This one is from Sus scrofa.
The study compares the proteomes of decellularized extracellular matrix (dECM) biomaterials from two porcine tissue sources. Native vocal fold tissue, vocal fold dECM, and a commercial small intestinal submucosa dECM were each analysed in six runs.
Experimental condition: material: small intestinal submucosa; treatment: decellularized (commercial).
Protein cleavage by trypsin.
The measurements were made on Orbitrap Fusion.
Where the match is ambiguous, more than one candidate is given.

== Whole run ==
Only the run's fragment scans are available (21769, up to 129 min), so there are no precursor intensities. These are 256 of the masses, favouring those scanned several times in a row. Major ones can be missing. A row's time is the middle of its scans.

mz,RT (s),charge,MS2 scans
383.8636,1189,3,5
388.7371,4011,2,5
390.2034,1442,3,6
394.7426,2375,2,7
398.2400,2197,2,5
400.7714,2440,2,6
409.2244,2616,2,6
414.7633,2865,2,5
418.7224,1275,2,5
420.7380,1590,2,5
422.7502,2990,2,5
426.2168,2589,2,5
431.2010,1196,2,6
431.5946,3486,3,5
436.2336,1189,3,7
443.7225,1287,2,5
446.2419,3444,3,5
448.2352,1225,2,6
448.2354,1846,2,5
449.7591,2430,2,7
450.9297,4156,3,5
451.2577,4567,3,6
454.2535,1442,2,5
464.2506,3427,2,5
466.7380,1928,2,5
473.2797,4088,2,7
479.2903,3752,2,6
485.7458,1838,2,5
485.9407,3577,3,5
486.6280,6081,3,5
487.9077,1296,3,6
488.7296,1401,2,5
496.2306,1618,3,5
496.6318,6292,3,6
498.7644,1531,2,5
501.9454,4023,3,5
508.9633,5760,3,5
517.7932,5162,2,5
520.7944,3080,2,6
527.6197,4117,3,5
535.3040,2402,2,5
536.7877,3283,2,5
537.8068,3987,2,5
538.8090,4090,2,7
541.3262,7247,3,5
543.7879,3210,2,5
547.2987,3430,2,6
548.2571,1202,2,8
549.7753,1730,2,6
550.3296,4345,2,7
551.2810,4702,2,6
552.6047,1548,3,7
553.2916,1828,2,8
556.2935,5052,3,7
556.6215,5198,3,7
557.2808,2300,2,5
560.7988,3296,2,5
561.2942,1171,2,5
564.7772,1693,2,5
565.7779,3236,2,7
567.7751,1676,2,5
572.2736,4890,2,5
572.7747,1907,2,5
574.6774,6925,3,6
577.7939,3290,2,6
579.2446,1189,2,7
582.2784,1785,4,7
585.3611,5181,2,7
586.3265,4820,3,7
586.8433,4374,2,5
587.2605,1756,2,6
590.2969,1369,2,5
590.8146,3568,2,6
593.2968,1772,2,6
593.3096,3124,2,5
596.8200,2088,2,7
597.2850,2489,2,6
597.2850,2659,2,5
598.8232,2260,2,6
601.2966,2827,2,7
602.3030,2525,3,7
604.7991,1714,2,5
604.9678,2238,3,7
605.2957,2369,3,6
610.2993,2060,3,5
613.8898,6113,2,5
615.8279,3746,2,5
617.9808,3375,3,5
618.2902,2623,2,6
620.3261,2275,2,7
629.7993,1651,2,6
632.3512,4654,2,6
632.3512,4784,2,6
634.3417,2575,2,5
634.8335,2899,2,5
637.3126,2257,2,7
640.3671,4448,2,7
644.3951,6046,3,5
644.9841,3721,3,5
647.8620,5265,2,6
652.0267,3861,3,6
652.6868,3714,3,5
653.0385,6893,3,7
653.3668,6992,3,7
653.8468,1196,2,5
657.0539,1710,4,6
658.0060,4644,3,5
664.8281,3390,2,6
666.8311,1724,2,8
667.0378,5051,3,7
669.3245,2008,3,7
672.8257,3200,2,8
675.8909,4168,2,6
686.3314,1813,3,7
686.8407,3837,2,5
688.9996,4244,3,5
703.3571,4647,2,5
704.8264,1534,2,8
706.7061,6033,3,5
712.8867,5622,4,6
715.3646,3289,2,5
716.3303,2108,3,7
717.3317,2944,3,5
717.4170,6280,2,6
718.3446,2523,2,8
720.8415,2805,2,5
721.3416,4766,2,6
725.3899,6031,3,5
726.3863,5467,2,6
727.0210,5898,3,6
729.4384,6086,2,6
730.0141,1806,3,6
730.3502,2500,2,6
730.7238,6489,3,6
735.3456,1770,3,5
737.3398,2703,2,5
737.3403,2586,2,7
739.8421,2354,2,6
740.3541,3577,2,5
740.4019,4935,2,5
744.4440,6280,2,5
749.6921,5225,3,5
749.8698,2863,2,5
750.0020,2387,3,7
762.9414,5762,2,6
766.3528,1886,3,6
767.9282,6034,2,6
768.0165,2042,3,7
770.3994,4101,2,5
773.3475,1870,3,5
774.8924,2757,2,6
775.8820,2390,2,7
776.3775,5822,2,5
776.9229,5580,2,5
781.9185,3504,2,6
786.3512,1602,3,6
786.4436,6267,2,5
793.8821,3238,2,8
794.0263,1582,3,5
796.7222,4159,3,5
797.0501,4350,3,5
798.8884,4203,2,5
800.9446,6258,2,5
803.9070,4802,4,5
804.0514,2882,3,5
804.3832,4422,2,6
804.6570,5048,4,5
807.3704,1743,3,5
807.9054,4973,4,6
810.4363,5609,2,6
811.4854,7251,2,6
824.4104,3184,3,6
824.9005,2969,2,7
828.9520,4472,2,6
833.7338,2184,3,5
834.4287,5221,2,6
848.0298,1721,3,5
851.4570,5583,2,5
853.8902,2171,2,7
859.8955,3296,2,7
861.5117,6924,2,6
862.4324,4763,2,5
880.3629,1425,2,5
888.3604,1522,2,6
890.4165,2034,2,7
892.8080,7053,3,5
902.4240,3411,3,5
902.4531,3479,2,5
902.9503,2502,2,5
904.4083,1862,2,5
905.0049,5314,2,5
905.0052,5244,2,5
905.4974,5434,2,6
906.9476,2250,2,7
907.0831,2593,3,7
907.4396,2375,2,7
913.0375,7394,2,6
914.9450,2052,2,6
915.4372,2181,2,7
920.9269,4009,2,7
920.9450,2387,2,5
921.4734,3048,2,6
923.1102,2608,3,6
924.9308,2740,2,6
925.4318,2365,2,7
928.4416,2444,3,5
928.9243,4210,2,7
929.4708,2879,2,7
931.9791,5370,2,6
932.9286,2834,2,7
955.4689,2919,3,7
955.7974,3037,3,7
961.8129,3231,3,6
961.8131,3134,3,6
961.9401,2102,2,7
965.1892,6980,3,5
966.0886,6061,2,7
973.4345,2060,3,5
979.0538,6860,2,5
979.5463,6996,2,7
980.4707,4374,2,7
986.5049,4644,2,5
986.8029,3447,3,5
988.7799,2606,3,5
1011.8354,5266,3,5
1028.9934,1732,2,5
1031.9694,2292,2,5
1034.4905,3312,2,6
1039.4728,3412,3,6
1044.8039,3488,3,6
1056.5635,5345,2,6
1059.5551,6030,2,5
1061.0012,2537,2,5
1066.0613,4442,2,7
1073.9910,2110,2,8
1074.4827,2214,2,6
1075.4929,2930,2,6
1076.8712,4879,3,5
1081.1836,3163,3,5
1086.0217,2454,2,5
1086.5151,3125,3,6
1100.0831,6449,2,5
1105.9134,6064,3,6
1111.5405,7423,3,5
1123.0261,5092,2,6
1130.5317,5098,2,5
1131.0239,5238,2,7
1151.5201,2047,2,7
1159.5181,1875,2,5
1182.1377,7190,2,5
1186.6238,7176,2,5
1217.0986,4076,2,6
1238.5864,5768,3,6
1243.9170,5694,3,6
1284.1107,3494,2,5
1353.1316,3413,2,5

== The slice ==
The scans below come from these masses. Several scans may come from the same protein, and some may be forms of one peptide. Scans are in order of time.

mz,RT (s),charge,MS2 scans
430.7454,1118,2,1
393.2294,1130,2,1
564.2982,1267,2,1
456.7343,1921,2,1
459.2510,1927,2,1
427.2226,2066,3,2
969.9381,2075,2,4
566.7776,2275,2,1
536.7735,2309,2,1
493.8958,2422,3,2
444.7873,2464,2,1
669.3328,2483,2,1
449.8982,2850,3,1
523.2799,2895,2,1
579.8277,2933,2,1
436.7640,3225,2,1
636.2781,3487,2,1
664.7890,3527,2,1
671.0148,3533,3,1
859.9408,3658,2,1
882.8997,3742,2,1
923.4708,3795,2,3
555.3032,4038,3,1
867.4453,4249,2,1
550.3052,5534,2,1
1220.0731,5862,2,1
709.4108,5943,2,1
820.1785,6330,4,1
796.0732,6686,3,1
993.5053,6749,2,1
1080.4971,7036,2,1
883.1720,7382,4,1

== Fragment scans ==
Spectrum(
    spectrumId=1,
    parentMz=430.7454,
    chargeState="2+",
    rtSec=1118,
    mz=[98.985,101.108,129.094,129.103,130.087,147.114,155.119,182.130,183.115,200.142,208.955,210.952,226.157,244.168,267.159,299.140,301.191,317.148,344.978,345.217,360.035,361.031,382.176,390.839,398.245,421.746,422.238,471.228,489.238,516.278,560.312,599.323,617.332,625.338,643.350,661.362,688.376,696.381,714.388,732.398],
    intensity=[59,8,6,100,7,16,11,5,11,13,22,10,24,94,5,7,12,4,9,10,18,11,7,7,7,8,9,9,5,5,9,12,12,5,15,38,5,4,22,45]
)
Labelled peaks: a_1 at 101.108, y_1-18 at 129.103, y_1-17 at 130.087, y_1 at 147.114, b_2-18 at 182.130, b_2-17 at 183.115, b_2 at 200.142, y_2-18 at 226.157, y_2 at 244.168, b_3 at 301.191, int(ATGS) at 317.148, y_3 at 345.217, y_4-18 at 398.245, p-18^2+ at 421.746, p-17^2+ at 422.238, b_6 at 516.278, y_6 at 560.312, b_7-18 at 599.323, b_7 at 617.332, y_7-18 at 643.350, y_7 at 661.362, b_8-18 at 696.381, b_8 at 714.388, y_8 at 732.398
Likeliest peptide: KATGSATPK, probability 99%

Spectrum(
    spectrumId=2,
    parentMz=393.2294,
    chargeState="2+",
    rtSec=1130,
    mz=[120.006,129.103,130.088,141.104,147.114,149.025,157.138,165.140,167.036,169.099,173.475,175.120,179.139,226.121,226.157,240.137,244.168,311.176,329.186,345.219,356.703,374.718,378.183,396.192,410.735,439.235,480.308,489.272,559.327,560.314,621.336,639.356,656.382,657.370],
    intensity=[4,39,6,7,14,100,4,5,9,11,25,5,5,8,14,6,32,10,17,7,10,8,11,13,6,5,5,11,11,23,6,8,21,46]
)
Labelled peaks: y_1-18 at 129.103, y_1-17 at 130.088, y_1 at 147.114, b_4-17^2+ at 169.099, int(PAG) at 226.121, b_2 at 226.157, y_2 at 244.168, b_7-18^2+ at 311.176, y_7^2+ at 329.186, y_3 at 345.219, y_5 at 489.272, y_6 at 560.314, b_7-18 at 621.336, b_7 at 639.356, y_7 at 657.370
Likeliest peptide: KPAGSTPK, probability 99%

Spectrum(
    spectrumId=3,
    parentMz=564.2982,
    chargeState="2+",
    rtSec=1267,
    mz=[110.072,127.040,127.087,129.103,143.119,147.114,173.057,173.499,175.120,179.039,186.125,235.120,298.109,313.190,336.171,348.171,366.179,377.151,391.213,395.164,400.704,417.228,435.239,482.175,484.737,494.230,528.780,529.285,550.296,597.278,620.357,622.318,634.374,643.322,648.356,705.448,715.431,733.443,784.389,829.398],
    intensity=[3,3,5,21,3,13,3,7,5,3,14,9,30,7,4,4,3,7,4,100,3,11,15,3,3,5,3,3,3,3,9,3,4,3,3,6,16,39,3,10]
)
Labelled peaks: imm H at 110.072, y_1-18 at 129.103, a_2 at 143.119, y_1 at 147.114, int(GK) at 186.125, int(PH) at 235.120, y_2 at 298.109, int(PHT) at 336.171, y_3-18 at 377.151, y_3 at 395.164, int(PHTV) at 435.239, y_4 at 494.230, b_6 at 634.374, a_7 at 705.448, b_7-18 at 715.431, b_7 at 733.443, y_7 at 829.398
Likeliest peptide: IGKPHTVPC[Trioxidation]K, probability 90%

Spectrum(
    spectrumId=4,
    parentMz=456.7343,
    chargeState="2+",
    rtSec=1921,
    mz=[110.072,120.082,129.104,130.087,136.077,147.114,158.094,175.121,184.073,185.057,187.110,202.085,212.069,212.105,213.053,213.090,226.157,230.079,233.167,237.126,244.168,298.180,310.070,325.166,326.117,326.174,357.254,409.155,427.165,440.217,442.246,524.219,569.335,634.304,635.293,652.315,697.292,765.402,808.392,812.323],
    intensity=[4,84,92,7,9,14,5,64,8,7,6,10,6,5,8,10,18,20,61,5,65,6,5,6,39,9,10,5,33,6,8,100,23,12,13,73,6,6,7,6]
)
Labelled peaks: imm F at 120.082, y_1-17 at 158.094, y_1 at 175.121, int(KP) at 226.157, a_2 at 233.167, y_2 at 326.117, y_3-18 at 409.155, y_3 at 427.165, y_4 at 524.219, y_5-18 at 634.304, y_5-17 at 635.293, y_5 at 652.315, y_6 at 765.402
Likeliest peptide: FIKPTC[Trioxidation]R, probability 90%

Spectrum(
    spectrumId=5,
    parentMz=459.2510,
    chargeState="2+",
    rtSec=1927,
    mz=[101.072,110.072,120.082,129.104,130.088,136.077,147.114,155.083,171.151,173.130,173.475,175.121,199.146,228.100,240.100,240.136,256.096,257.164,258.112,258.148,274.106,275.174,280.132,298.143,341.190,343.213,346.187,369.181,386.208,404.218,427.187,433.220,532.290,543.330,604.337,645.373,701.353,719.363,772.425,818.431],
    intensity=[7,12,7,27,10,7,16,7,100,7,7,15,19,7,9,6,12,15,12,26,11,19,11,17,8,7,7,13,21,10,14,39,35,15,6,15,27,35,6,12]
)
Labelled peaks: imm Q at 101.072, y_1-18 at 129.104, y_1-17 at 130.088, y_1 at 147.114, a_2 at 171.151, b_2 at 199.146, int(EQ-18) at 240.100, y_2-18 at 257.164, int(EQ) at 258.112, y_2-17 at 258.148, y_2 at 275.174, y_3-18 at 386.208, y_3 at 404.218, y_5 at 604.337, y_6-18 at 701.353, y_6 at 719.363, y_7 at 818.431
Likeliest peptide: VVS[Formyl]SIEQK, probability 85%

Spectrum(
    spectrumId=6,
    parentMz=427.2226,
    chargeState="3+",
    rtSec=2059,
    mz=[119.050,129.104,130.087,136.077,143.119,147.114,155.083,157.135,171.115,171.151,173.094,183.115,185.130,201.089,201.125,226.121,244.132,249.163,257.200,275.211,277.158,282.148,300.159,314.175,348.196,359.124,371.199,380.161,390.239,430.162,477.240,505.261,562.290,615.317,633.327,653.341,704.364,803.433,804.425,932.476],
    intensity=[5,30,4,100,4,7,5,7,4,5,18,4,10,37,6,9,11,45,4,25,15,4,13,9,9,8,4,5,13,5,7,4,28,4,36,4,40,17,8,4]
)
Labelled peaks: y_1-18 at 129.104, y_1-17 at 130.087, imm Y at 136.077, int(VA-28) at 143.119, y_1 at 147.114, int(LA-28) at 157.135, int(VA) at 171.115, int(AE-28) at 173.094, int(LA) at 185.130, int(AE) at 201.089, y_4-18^2+ at 244.132, a_2 at 249.163, y_2-18 at 257.200, y_2 at 275.211, b_2 at 277.158, int(AEV-18) at 282.148, int(AEV) at 300.159, int(LAE) at 314.175, b_3 at 348.196, int(AGDD) at 359.124, int(AEVA) at 371.199, y_3 at 390.239, b_4 at 477.240, y_5 at 562.290, y_6-18 at 615.317, y_6 at 633.327, y_7 at 704.364, y_8 at 803.433, y_9 at 932.476
Likeliest peptide: YLAEVAAGDDKK, probability 99%

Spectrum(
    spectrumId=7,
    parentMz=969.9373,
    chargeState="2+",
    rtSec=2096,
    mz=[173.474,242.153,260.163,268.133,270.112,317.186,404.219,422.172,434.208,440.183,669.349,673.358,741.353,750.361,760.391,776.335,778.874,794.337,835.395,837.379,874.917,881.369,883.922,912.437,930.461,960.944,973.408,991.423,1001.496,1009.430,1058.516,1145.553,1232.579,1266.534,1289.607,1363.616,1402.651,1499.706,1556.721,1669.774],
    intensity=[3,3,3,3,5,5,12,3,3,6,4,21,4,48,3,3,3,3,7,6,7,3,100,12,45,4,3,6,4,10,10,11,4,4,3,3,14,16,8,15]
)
Labelled peaks: none
Likeliest peptide: unknown

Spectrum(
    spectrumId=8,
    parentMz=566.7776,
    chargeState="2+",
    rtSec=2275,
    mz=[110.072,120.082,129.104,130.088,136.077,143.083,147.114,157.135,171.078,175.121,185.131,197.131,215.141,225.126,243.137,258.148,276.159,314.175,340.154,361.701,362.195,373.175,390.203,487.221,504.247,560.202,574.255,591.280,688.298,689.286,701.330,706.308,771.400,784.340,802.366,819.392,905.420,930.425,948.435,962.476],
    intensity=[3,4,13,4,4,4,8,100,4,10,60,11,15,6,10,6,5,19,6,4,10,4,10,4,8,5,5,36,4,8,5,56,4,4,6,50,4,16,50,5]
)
Labelled peaks: y_1-18 at 129.104, y_1-17 at 130.088, y_1 at 147.114, a_2 at 157.135, b_2 at 185.131, int(LE-28) at 215.141, int(LE-18) at 225.126, int(LE) at 243.137, y_2-18 at 258.148, y_2 at 276.159, b_3 at 314.175, y_3-17 at 373.175, y_3 at 390.203, y_4-17 at 487.221, y_4 at 504.247, y_5-17 at 574.255, y_5 at 591.280, y_6-18 at 688.298, y_6-17 at 689.286, y_6 at 706.308, y_7-17 at 802.366, y_7 at 819.392, y_8-18 at 930.425, y_8 at 948.435
Likeliest peptide: ALELDSNNEK, probability 99%

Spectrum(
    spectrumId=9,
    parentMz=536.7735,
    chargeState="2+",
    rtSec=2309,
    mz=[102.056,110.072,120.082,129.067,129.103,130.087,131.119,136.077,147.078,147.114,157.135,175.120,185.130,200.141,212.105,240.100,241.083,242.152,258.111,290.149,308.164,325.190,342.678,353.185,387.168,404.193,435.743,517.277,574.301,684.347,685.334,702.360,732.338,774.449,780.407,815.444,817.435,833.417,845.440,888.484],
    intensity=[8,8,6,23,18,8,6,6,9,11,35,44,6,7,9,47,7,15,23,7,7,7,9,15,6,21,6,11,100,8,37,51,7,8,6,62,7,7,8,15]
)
Labelled peaks: a_1 at 102.056, y_1 at 175.120, b_2-18 at 240.100, b_2-17 at 241.083, int(QL) at 242.152, b_2 at 258.111, y_2 at 290.149, y_6-18^2+ at 342.678, b_3-18 at 353.185, y_3-17 at 387.168, y_3 at 404.193, y_4 at 517.277, y_5 at 574.301, y_6-18 at 684.347, y_6-17 at 685.334, y_6 at 702.360, y_7 at 815.444
Likeliest peptide: EQLQGLNDR, probability 75%; else EQIQGLNDR, probability 20%

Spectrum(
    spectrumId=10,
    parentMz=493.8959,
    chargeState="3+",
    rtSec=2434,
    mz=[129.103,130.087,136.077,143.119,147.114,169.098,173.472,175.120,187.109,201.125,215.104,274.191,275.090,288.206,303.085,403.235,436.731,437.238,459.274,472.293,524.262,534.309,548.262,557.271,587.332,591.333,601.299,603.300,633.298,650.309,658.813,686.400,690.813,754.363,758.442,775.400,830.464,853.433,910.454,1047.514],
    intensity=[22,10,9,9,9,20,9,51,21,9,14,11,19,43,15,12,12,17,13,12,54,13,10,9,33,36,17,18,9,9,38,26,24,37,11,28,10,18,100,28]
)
Labelled peaks: imm Y at 136.077, y_1 at 175.120, a_2 at 187.109, b_2 at 215.104, y_2 at 274.191, y_9^2+ at 524.262, y_4 at 534.309, y_5 at 591.333, y_11-64^2+ at 601.299, y_11^2+ at 633.298, y_12-64^2+ at 658.813, y_12^2+ at 690.813, y_6 at 754.363, y_7 at 853.433, y_8 at 910.454, y_9 at 1047.514
Likeliest peptide: VDAM[Oxidation]HGVM[Dioxidation]GPYVR, probability 90%

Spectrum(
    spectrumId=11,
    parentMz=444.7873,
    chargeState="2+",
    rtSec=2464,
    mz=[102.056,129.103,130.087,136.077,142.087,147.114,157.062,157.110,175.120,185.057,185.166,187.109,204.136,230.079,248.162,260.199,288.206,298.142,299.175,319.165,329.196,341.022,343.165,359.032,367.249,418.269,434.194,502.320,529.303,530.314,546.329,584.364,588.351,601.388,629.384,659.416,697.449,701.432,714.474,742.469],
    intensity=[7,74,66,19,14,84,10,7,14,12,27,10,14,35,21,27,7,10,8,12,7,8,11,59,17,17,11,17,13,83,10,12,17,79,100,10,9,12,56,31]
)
Labelled peaks: y_1-18 at 129.103, y_1-17 at 130.087, imm Y at 136.077, y_1 at 147.114, y_2 at 260.199, b_3 at 367.249, a_4 at 502.320, b_4 at 530.314, a_5 at 601.388, b_5 at 629.384, a_6 at 714.474, b_6 at 742.469
Likeliest peptide: RPLYVLK, probability 95%

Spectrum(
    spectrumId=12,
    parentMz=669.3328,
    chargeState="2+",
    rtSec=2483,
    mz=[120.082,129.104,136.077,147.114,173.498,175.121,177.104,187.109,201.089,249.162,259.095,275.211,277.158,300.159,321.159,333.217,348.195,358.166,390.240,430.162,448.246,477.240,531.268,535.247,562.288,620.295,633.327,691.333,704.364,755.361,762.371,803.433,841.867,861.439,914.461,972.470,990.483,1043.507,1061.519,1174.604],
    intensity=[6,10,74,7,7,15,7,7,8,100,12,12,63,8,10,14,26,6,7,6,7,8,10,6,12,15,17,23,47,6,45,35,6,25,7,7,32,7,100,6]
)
Against scan 6, the neutral mass is about 58.01 Da heavier. Shared peaks include scan 6's b_2, b_3, b_4 and y_1. Shifted by that mass: that scan's y_2 to 333.217, y_3 to 448.246, y_5 to 620.295, y_6 to 691.333, y_7 to 762.371.
Labelled peaks: y_1-18 at 129.104, imm Y at 136.077, y_1 at 147.114, int(AE) at 201.089, a_2 at 249.162, b_2 at 277.158, int(AEV) at 300.159, y_2 at 333.217, b_3 at 348.195, y_3 at 448.246, b_4 at 477.240, y_10^2+ at 531.268, y_5 at 620.295, y_6 at 691.333, y_7 at 762.371, y_8 at 861.439, y_9-18 at 972.470, y_9 at 990.483, y_10-18 at 1043.507, y_10 at 1061.519, y_11 at 1174.604
Likeliest peptide: YLAEVAAGDDK[Carboxymethyl]K, probability 65%

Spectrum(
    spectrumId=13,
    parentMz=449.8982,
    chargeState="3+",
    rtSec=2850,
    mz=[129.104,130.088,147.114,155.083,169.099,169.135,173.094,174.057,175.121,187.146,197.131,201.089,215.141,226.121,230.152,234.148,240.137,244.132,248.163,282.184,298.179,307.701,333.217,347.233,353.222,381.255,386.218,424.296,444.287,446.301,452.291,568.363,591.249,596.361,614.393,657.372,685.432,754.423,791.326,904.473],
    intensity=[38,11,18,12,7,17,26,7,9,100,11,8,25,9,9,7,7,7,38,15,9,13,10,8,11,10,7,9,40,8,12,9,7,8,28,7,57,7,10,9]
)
Labelled peaks: y_1-18 at 129.104, y_1-17 at 130.088, y_1 at 147.114, a_2 at 173.094, b_2 at 201.089, y_2-18 at 230.152, y_2 at 248.163, int(PVT) at 298.179, y_3 at 347.233, y_4 at 444.287, int(DKEW[Dioxidation]) at 591.249, b_6 at 791.326
Likeliest peptide: AEDKEW[Dioxidation]LPVTK, probability 85%

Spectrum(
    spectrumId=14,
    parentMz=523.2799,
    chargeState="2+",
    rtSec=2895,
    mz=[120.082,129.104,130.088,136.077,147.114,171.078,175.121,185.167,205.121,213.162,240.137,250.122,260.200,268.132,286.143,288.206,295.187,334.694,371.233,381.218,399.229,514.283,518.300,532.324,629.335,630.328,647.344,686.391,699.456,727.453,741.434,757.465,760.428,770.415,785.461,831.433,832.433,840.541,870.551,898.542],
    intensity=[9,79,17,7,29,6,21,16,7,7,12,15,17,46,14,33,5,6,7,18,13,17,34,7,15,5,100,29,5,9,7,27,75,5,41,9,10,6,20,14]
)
Labelled peaks: y_1 at 175.121, b_2-18 at 268.132, b_2 at 286.143, y_2 at 288.206, a_3 at 371.233, b_3-18 at 381.218, b_3 at 399.229, p-18^2+ at 514.283, y_4 at 518.300, y_5-18 at 629.335, y_5 at 647.344, y_6 at 760.428
Likeliest peptide: [Formyl]-EKIETELR, probability 75%; else EK[Formyl]IETELR, probability 10%

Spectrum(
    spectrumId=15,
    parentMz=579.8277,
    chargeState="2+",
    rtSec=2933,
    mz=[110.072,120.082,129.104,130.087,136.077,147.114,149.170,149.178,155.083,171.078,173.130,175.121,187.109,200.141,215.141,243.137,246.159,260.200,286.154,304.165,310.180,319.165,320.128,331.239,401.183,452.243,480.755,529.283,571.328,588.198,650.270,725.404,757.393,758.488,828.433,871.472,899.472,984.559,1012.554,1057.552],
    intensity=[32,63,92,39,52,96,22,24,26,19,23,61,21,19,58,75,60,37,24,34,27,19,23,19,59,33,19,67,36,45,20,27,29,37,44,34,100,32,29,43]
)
Labelled peaks: y_1-18 at 129.104, y_1-17 at 130.087, y_1 at 147.114, y_2 at 260.200, b_2 at 286.154, y_3 at 331.239, b_3 at 401.183, p-17^2+ at 571.328, b_7 at 757.393, y_8 at 758.488, b_8 at 828.433, a_9 at 871.472, b_9 at 899.472, a_10 at 984.559, b_10 at 1012.554
Likeliest peptide: ERN[Deamidated]GVSLAALK, probability 98%

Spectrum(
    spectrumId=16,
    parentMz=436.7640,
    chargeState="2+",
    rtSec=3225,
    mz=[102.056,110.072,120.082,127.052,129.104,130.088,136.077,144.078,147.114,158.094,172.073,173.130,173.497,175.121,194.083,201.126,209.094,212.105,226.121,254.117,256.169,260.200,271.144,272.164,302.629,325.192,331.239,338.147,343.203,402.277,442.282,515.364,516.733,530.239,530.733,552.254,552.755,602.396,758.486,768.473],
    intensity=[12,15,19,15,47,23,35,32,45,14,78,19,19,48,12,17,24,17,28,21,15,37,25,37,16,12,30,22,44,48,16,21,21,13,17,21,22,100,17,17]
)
Compared with scan 15, the neutral mass is about 286.13 Da lighter. Shared peaks include scan 15's y_1, y_2, y_3 and y_8.
Labelled peaks: y_1-18 at 129.104, y_1-17 at 130.088, a_2 at 144.078, y_1 at 147.114, b_2 at 172.073, int(SL-28) at 173.130, int(SL) at 201.126, b_3-17 at 254.117, int(LAA) at 256.169, y_2 at 260.200, b_3 at 271.144, int(SLA) at 272.164, y_3 at 331.239, int(SLAA) at 343.203, y_4 at 402.277, y_5 at 515.364, y_6 at 602.396, y_8 at 758.486
Likeliest peptide: NGVSLAALK, probability 99%

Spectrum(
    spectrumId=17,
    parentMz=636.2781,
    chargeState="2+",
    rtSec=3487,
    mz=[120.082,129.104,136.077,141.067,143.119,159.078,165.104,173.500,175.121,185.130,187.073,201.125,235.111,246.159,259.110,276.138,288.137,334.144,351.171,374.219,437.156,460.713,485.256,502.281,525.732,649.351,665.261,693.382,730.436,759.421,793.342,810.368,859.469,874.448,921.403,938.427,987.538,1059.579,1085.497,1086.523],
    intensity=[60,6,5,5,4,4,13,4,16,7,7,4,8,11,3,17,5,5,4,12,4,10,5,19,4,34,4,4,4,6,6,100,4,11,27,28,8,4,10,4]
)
Labelled peaks: imm F at 120.082, a_2 at 159.078, y_1 at 175.121, b_2 at 187.073, y_2 at 246.159, int(FQ) at 276.138, b_3 at 334.144, y_3 at 374.219, int(FQC[Carboxymethyl]) at 437.156, y_4-17 at 485.256, y_4 at 502.281, y_5 at 649.351, y_6-17 at 793.342, y_6 at 810.368, y_7-17 at 921.403, y_7 at 938.427, y_8 at 1085.497
Likeliest peptide: ADFQC[Carboxymethyl]FQQAR, probability 99%

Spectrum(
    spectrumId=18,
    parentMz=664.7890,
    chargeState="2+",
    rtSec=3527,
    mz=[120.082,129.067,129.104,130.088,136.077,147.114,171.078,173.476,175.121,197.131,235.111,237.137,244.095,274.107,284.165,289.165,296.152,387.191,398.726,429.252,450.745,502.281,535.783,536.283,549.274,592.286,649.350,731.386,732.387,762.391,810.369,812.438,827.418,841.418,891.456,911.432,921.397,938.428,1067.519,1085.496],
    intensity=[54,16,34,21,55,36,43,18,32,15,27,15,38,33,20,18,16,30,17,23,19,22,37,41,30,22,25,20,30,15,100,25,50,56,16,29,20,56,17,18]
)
Against scan 17, the neutral mass is about 57.02 Da heavier. Recurring here: scan 17's y_1, y_4, y_5, y_6, y_7 and y_8. Moved by the same mass: scan 17's b_2 to 244.095 (b_3 here).
Labelled peaks: imm F at 120.082, b_2 at 129.067, y_1 at 175.121, b_3 at 244.095, y_4 at 502.281, y_5 at 649.350, y_6 at 810.369, y_7-17 at 921.397, y_7 at 938.428, y_8 at 1085.496
Likeliest peptide: GADFQC[Carboxymethyl]FQQAR, probability 99%

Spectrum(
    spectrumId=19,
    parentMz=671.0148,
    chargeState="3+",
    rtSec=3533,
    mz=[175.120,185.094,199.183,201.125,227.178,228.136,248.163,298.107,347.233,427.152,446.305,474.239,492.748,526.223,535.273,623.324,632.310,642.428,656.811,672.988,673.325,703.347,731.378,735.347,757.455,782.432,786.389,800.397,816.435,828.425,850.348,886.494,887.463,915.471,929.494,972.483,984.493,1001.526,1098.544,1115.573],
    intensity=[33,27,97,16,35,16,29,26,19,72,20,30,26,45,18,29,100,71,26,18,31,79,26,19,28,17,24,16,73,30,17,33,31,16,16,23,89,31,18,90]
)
Labelled peaks: y_10^2+ at 492.748, b_6 at 623.324, b_7 at 786.389, y_10 at 984.493
Likeliest peptide: GEHSIVYLKPSYAFGSAGK, probability 60%

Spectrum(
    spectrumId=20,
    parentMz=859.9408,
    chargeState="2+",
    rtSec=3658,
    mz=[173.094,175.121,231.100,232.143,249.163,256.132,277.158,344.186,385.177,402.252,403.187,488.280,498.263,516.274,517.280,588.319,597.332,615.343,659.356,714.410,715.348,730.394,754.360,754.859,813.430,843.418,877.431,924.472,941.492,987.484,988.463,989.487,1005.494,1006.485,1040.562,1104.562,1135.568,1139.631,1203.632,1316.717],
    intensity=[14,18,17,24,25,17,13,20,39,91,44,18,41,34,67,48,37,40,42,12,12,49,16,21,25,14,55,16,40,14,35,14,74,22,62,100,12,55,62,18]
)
Labelled peaks: b_2 at 173.094, y_1 at 175.121, int(TE) at 231.100, y_2 at 232.143, b_3-18 at 256.132, int(TEI) at 344.186, b_4-18 at 385.177, y_4 at 402.252, b_4 at 403.187, a_5 at 488.280, b_5-18 at 498.263, b_5 at 516.274, y_5 at 517.280, y_6 at 588.319, b_6-18 at 597.332, b_6 at 615.343, y_7 at 659.356, b_7 at 714.410, y_8 at 730.394, y_9-64 at 813.430, y_9 at 877.431, y_10-64 at 941.492, y_10-17 at 988.463, y_10 at 1005.494, y_11-64 at 1040.562, y_11 at 1104.562, y_12-64 at 1139.631, y_12 at 1203.632, y_13 at 1316.717
Likeliest peptide: TATEIVVQM[Oxidation]AAAN[Deamidated]GIGR, probability 99%

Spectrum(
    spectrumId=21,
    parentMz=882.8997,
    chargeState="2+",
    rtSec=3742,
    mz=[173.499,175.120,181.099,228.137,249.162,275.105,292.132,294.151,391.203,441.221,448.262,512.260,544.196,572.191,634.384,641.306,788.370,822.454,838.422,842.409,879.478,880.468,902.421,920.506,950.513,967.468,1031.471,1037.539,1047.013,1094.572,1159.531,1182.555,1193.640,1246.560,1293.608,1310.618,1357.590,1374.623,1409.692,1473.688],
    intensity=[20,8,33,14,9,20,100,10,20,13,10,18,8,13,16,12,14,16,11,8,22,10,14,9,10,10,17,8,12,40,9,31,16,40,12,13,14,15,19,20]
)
Labelled peaks: int(QV) at 228.137, b_2-17 at 275.105, b_2 at 292.132, y_2 at 294.151, b_3 at 391.203, y_3 at 441.221, y_4-64 at 448.262, y_4 at 512.260, y_5 at 641.306, y_6 at 788.370, y_7-64 at 838.422, y_7 at 902.421, y_8-64 at 967.468, y_8 at 1031.471, y_9 at 1159.531, y_10-64 at 1182.555, y_10 at 1246.560, y_11-64 at 1310.618, y_11-17 at 1357.590, y_11 at 1374.623, y_12-64 at 1409.692, y_12 at 1473.688
Likeliest peptide: YQVQSQENFEAFM[Oxidation]K, probability 99%

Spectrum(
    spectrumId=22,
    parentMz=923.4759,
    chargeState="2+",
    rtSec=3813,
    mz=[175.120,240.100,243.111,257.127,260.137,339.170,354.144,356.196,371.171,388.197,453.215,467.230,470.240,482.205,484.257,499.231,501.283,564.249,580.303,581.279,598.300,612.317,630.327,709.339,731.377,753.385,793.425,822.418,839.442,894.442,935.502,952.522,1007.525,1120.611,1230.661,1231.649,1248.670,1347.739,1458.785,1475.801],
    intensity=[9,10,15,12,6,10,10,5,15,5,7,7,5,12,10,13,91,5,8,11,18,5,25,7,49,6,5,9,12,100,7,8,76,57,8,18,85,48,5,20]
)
Labelled peaks: y_1 at 175.120, b_3 at 243.111, int(QQ) at 257.127, b_4-17 at 354.144, int(QQV) at 356.196, b_4 at 371.171, b_5-17 at 482.205, y_5-17 at 484.257, b_5 at 499.231, y_5 at 501.283, b_6-17 at 581.279, b_6 at 598.300, y_6-18 at 612.317, y_6 at 630.327, b_7-17 at 709.339, y_7 at 731.377, y_14-18^2+ at 793.425, b_8-17 at 822.418, b_8 at 839.442, y_8 at 894.442, b_9-17 at 935.502, b_9 at 952.522, y_9 at 1007.525, y_10 at 1120.611, y_11-18 at 1230.661, y_11-17 at 1231.649, y_11 at 1248.670, y_12 at 1347.739, y_13-17 at 1458.785, y_13 at 1475.801
Likeliest peptide: GGQQQVQLLYTEPGATR, probability 99%

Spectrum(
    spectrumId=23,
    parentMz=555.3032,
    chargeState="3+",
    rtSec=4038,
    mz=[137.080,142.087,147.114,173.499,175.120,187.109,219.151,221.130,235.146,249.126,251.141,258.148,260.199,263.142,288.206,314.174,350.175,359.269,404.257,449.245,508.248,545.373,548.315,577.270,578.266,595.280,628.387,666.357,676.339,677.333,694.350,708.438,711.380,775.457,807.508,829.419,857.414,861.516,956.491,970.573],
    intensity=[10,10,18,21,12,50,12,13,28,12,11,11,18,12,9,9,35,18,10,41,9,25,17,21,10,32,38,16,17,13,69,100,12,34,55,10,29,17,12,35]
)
Labelled peaks: y_1 at 147.114, int(SV) at 187.109, int(VY-28) at 235.146, b_2 at 258.148, y_2 at 260.199, int(VY) at 263.142, int(YK[Carboxymethyl]) at 350.175, y_3 at 359.269, y_6^2+ at 404.257, int(VYK[Carboxymethyl]) at 449.245, b_4 at 508.248, y_4 at 545.373, int(VYK[Carboxymethyl]V) at 548.315, b_5-18 at 577.270, b_5 at 595.280, a_6 at 666.357, b_6-18 at 676.339, b_6 at 694.350, y_5 at 708.438, y_6 at 807.508, a_7 at 829.419, b_7 at 857.414, b_8 at 956.491, y_7 at 970.573
Likeliest peptide: KESYSVYVYK[Carboxymethyl]VLK, probability 75%

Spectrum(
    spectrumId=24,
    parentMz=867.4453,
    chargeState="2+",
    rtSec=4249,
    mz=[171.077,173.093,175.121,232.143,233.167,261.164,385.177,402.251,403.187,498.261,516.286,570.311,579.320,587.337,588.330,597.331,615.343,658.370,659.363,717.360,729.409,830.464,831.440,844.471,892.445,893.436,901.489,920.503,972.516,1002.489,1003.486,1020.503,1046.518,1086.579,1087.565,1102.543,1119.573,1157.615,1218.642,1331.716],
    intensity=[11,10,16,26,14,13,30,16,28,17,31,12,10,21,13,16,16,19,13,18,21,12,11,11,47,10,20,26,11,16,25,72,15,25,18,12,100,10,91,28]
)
Relative to scan 20, the neutral mass is about 15.01 Da heavier. Shared peaks include that scan's b_2, b_4, b_6, y_1, y_2 and y_4. Moved by the same mass: scan 20's y_9 to 892.445, y_10 to 1020.503, y_11 to 1119.573, y_12 to 1218.642, y_13 to 1331.716.
Labelled peaks: b_2 at 173.093, y_1 at 175.121, y_2 at 232.143, b_4-18 at 385.177, y_4 at 402.251, b_4 at 403.187, b_5-18 at 498.261, y_6-17 at 570.311, y_6 at 587.337, b_6-18 at 597.331, b_6 at 615.343, y_7 at 658.370, y_8 at 729.409, y_9 at 892.445, y_10 at 1020.503, y_11-17 at 1102.543, y_11 at 1119.573, y_12 at 1218.642, y_13 at 1331.716
Likeliest peptide: TATEIVVQM[Dioxidation]AAANGIGR, probability 90%

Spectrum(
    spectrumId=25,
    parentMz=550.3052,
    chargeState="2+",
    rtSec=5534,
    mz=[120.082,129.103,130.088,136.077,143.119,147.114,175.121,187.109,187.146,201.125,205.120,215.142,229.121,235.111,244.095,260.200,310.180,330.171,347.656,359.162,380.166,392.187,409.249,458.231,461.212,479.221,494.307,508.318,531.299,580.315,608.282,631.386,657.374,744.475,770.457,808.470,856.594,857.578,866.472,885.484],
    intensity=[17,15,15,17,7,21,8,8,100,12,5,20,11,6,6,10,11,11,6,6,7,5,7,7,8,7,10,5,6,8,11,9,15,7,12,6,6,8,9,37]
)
Labelled peaks: imm F at 120.082, y_1-18 at 129.103, y_1-17 at 130.088, imm Y at 136.077, y_1 at 147.114, a_2 at 187.146, int(LD-28) at 201.125, b_2 at 215.142, int(LD) at 229.121, int(SF) at 235.111, y_2 at 260.200, b_3 at 330.171, int(DIY) at 392.187, int(DIYS) at 479.221, y_4 at 494.307, y_5 at 657.374, y_6 at 770.457, y_7 at 885.484
Likeliest peptide: TLDIYSFIK, probability 98%

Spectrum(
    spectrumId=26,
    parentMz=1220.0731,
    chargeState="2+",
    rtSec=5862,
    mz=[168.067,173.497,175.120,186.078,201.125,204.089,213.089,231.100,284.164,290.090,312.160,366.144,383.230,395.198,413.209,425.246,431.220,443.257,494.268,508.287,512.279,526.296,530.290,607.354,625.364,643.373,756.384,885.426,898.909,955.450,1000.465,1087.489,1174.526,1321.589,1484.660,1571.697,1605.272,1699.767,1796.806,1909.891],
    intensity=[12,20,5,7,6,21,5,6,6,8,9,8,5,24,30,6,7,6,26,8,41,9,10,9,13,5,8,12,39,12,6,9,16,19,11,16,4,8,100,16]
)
Labelled peaks: y_1 at 175.120, int(TV) at 201.125, b_2-18 at 213.089, b_2 at 231.100, b_3-18 at 312.160, b_4-18 at 413.209, b_4 at 431.220, b_5-18 at 512.279, b_5 at 530.290, b_6-18 at 625.364, b_6 at 643.373, y_6 at 756.384, y_7 at 885.426, y_16^2+ at 898.909, y_17^2+ at 955.450, y_8 at 1000.465, y_9 at 1087.489, y_10 at 1174.526, y_11 at 1321.589, y_12 at 1484.660, y_13 at 1571.697, y_15 at 1699.767, y_16 at 1796.806, y_17 at 1909.891
Likeliest peptide: ETVTVLPGASYFSSDESFAM[Dioxidation]IR, probability 85%

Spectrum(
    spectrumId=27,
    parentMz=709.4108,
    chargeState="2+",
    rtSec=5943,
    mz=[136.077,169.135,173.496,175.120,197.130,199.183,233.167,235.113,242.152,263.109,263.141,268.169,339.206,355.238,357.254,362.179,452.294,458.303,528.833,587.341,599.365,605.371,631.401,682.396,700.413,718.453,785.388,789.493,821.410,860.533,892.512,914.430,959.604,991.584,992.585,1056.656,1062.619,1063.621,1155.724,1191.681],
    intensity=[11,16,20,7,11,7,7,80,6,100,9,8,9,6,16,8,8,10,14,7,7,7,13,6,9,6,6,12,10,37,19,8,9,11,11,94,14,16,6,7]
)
Labelled peaks: int(VP-28) at 169.135, int(VP) at 197.130, a_2 at 235.113, int(VAA) at 242.152, b_2 at 263.109, int(PVA) at 268.169, int(PVAA) at 339.206, int(VAAL) at 355.238, y_3 at 357.254, b_3 at 362.179, int(PVAAL) at 452.294, y_4 at 458.303, y_10^2+ at 528.833, int(PVAALF) at 599.365, y_5 at 605.371, p-18^2+ at 700.413, y_6 at 718.453, y_7 at 789.493, y_8 at 860.533, y_9 at 959.604, y_10 at 1056.656, y_11 at 1155.724
Likeliest peptide: M[Dioxidation]VVPVAALFTPLK, probability 85%

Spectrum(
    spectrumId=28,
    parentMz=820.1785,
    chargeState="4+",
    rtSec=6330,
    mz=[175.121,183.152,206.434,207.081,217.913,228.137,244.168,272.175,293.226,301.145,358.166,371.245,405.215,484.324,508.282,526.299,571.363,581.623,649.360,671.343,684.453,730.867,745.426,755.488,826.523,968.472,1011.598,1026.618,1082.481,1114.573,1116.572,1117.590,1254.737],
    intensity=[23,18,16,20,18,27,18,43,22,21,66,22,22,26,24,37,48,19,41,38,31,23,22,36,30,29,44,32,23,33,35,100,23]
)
Labelled peaks: y_1 at 175.121, b_2 at 228.137, y_2 at 272.175, y_3 at 371.245, y_5 at 571.363, y_6 at 684.453, y_7 at 755.488, y_8 at 826.523, y_10 at 1011.598, b_11-17 at 1114.573, y_13 at 1254.737
Likeliest peptide: QVALVHDPDVGPAYEFDGISGVGQAALSLVPR, probability 90%

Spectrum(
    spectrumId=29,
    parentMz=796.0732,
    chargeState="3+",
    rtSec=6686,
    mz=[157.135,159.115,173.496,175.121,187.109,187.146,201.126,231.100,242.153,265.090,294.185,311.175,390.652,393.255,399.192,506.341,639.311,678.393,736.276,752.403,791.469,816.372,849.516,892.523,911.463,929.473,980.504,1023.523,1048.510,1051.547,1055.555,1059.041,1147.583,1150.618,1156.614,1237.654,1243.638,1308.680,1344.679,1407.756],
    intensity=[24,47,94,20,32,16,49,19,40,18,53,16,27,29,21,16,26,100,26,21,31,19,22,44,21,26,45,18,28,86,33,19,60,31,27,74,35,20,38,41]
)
Labelled peaks: a_2 at 159.115, b_2 at 187.109, int(VT) at 201.126, int(TE) at 231.100, int(TM[Dioxidation]) at 265.090, y_2 at 294.185, y_3 at 393.255, b_4-18 at 399.192, y_4 at 506.341, y_6 at 678.393, y_7 at 791.469, b_8 at 816.372, y_8 at 892.523, b_9-18 at 911.463, b_9 at 929.473, y_9 at 1055.555, y_10 at 1156.614, y_11 at 1243.638, y_12 at 1344.679
Likeliest peptide: SVTELNGDIITSTM[Dioxidation]TLGDIVFK, probability 90%

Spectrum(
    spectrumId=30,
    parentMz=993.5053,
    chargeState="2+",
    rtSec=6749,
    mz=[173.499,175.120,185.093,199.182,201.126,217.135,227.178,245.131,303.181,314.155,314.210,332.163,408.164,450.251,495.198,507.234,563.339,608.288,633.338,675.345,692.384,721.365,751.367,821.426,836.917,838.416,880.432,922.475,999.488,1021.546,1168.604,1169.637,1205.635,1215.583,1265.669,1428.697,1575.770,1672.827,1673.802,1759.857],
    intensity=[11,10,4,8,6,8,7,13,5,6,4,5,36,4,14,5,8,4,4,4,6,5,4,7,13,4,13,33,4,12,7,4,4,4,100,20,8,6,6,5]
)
Labelled peaks: y_1 at 175.120, int(SP) at 185.093, a_2 at 199.182, int(LS) at 201.126, int(PF-28) at 217.135, b_2 at 227.178, int(PF) at 245.131, y_2 at 303.181, int(SPF-18) at 314.155, b_3 at 314.210, int(SPF) at 332.163, int(PFM[Dioxidation]) at 408.164, y_3 at 450.251, int(SPFM[Dioxidation]) at 495.198, int(M[Dioxidation]PFV) at 507.234, y_4 at 563.339, y_10^2+ at 633.338, y_5 at 692.384, b_6 at 721.365, y_6 at 821.426, y_13^2+ at 836.917, y_14^2+ at 880.432, y_7 at 922.475, y_8 at 1021.546, y_9 at 1168.604, y_10 at 1265.669, y_11 at 1428.697, y_12 at 1575.770, y_13 at 1672.827, y_14 at 1759.857
Likeliest peptide: LLSPFM[Dioxidation]PFVTEELFQR, probability 90%

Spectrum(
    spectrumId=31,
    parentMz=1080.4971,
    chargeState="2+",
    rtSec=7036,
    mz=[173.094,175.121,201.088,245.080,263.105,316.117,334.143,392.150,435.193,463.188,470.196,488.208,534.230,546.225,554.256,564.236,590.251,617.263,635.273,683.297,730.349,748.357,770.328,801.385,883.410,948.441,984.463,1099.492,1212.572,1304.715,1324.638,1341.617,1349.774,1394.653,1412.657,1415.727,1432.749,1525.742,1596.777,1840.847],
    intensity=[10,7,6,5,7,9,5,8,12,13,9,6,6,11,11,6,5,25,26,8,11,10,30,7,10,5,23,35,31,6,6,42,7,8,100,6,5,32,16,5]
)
Labelled peaks: b_2 at 173.094, int(EA) at 201.088, int(DE) at 245.080, int(FD) at 263.105, int(DEA) at 316.117, int(AFD) at 334.143, int(FDE) at 392.150, b_4 at 435.193, int(AFDE) at 463.188, b_5-18 at 546.225, y_4 at 554.256, b_5 at 564.236, b_6-18 at 617.263, b_6 at 635.273, y_5 at 683.297, b_7-18 at 730.349, b_7 at 748.357, y_6 at 770.328, b_8-18 at 801.385, y_7 at 883.410, b_9 at 948.441, y_8 at 984.463, y_9 at 1099.492, y_10 at 1212.572, y_11 at 1341.617, y_12-18 at 1394.653, y_12 at 1412.657, y_13 at 1525.742, y_14 at 1596.777, y_16 at 1840.847
Likeliest peptide: TAFDEAIAELDTLSEES[Formyl]YK, probability 85%

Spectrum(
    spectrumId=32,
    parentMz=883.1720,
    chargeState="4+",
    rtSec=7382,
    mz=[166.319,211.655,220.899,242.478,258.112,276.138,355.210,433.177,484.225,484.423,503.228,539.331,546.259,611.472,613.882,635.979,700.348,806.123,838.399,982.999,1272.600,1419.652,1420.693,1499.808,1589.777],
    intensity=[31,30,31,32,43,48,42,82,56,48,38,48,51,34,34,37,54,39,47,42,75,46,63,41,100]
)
Labelled peaks: none
Likeliest peptide: not identified

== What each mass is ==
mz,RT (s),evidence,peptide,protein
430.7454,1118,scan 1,KATGSATPK,a variant or close relative of H2BC9
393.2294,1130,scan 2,KPAGSTPK,a variant or close relative of H2BC9
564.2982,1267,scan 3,IGKPHTVPC[Trioxidation]K,RPS2
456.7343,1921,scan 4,FIKPTC[Trioxidation]R,CPB2
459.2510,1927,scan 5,VVS[Formyl]SIEQK,YWHAZ
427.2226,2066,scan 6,YLAEVAAGDDKK,YWHAZ
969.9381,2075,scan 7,unlabelled,-
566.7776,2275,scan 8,ALELDSNNEK,peptidylprolyl isomerase (A0A8D1LK55)
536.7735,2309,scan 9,EQLQGLNDR (I or L uncertain),INA
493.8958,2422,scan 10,VDAM[Oxidation]HGVM[Dioxidation]GPYVR,PGM5
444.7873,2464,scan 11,RPLYVLK,CPB2
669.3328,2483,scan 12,YLAEVAAGDDK[Carboxymethyl]K (uncertain),"YWHAZ, if the peptide is right"
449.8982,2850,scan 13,AEDKEW[Dioxidation]LPVTK,RPS2
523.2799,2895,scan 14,[Formyl]-EKIETELR (site uncertain),YWHAZ
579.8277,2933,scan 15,ERN[Deamidated]GVSLAALK,H2BC9
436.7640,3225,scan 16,NGVSLAALK,H2BC9
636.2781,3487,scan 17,ADFQC[Carboxymethyl]FQQAR,COL18A1
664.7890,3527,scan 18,GADFQC[Carboxymethyl]FQQAR,COL18A1
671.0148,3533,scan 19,GEHSIVYLKPSYAFGSAGK (uncertain),"peptidylprolyl isomerase (A0A8D1LK55), if the peptide is right"
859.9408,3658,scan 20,TATEIVVQM[Oxidation]AAAN[Deamidated]GIGR,PGM5
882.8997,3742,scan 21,YQVQSQENFEAFM[Oxidation]K,FABP1
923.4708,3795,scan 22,GGQQQVQLLYTEPGATR,COL18A1
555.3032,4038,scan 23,KESYSVYVYK[Carboxymethyl]VLK (uncertain),"H2BC9, if the peptide is right"
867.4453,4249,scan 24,TATEIVVQM[Dioxidation]AAANGIGR,PGM5
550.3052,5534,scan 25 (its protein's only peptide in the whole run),TLDIYSFIK,Translation initiation factor eIF2B subunit gamma (A0A8D1Z8W7) (rests on one peptide)
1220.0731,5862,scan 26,ETVTVLPGASYFSSDESFAM[Dioxidation]IR,OXCT1
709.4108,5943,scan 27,M[Dioxidation]VVPVAALFTPLK,SEC23A
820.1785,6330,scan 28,QVALVHDPDVGPAYEFDGISGVGQAALSLVPR,COL18A1
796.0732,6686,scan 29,SVTELNGDIITSTM[Dioxidation]TLGDIVFK,FABP1
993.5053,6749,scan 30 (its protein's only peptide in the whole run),LLSPFM[Dioxidation]PFVTEELFQR,valine--tRNA ligase (A0A8D1LAQ7) (rests on one peptide)
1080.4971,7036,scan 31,TAFDEAIAELDTLSEES[Formyl]YK,YWHAZ
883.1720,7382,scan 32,unlabelled,-

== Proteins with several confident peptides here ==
- Scans 1, 2, 15 and 16: 4 peptides of Histone H2B (H2BC9, A0A8D0R4J0) or of its close relatives. Scan 23 may belong here too.
- Scans 3 and 13: 2 peptides of Small ribosomal subunit protein uS5 (RPS2, A0A8D0NC99). These scans cover residues 132-142 and 251-260 of its 370 residues.
- Scans 4 and 11: 2 peptides of Carboxypeptidase B2 (CPB2, A0A8D1BB67). These scans cover residues 156-162 and 400-406 of its 423 residues.
- Scans 5, 6, 14 and 31: 4 peptides of Tyrosine 3-monooxygenase/tryptophan 5-monooxygenase activation protein zeta (YWHAZ, A0A8D0K004). These scans cover residues 78-85, 101-108, 145-156 and 211-229 of its 262 residues. Scan 12 may belong here too.
- Scans 10, 20 and 24: 2 peptides of Phosphoglucomutase 5 (PGM5, A0A4X1W5I4). These scans cover residues 74-90 and 227-239 of its 567 residues.
- Scans 17, 18, 22 and 28: 4 peptides of Collagen alpha-1(XVIII) chain (COL18A1, A0A286ZIL9). These scans cover residues 480-511, 555-571 and 1599-1609 of its 1755 residues.
- Scans 21 and 29: 2 peptides of Fatty acid-binding protein, liver (FABP1, P49924). These scans cover residues 7-20 and 100-121 of its 127 residues.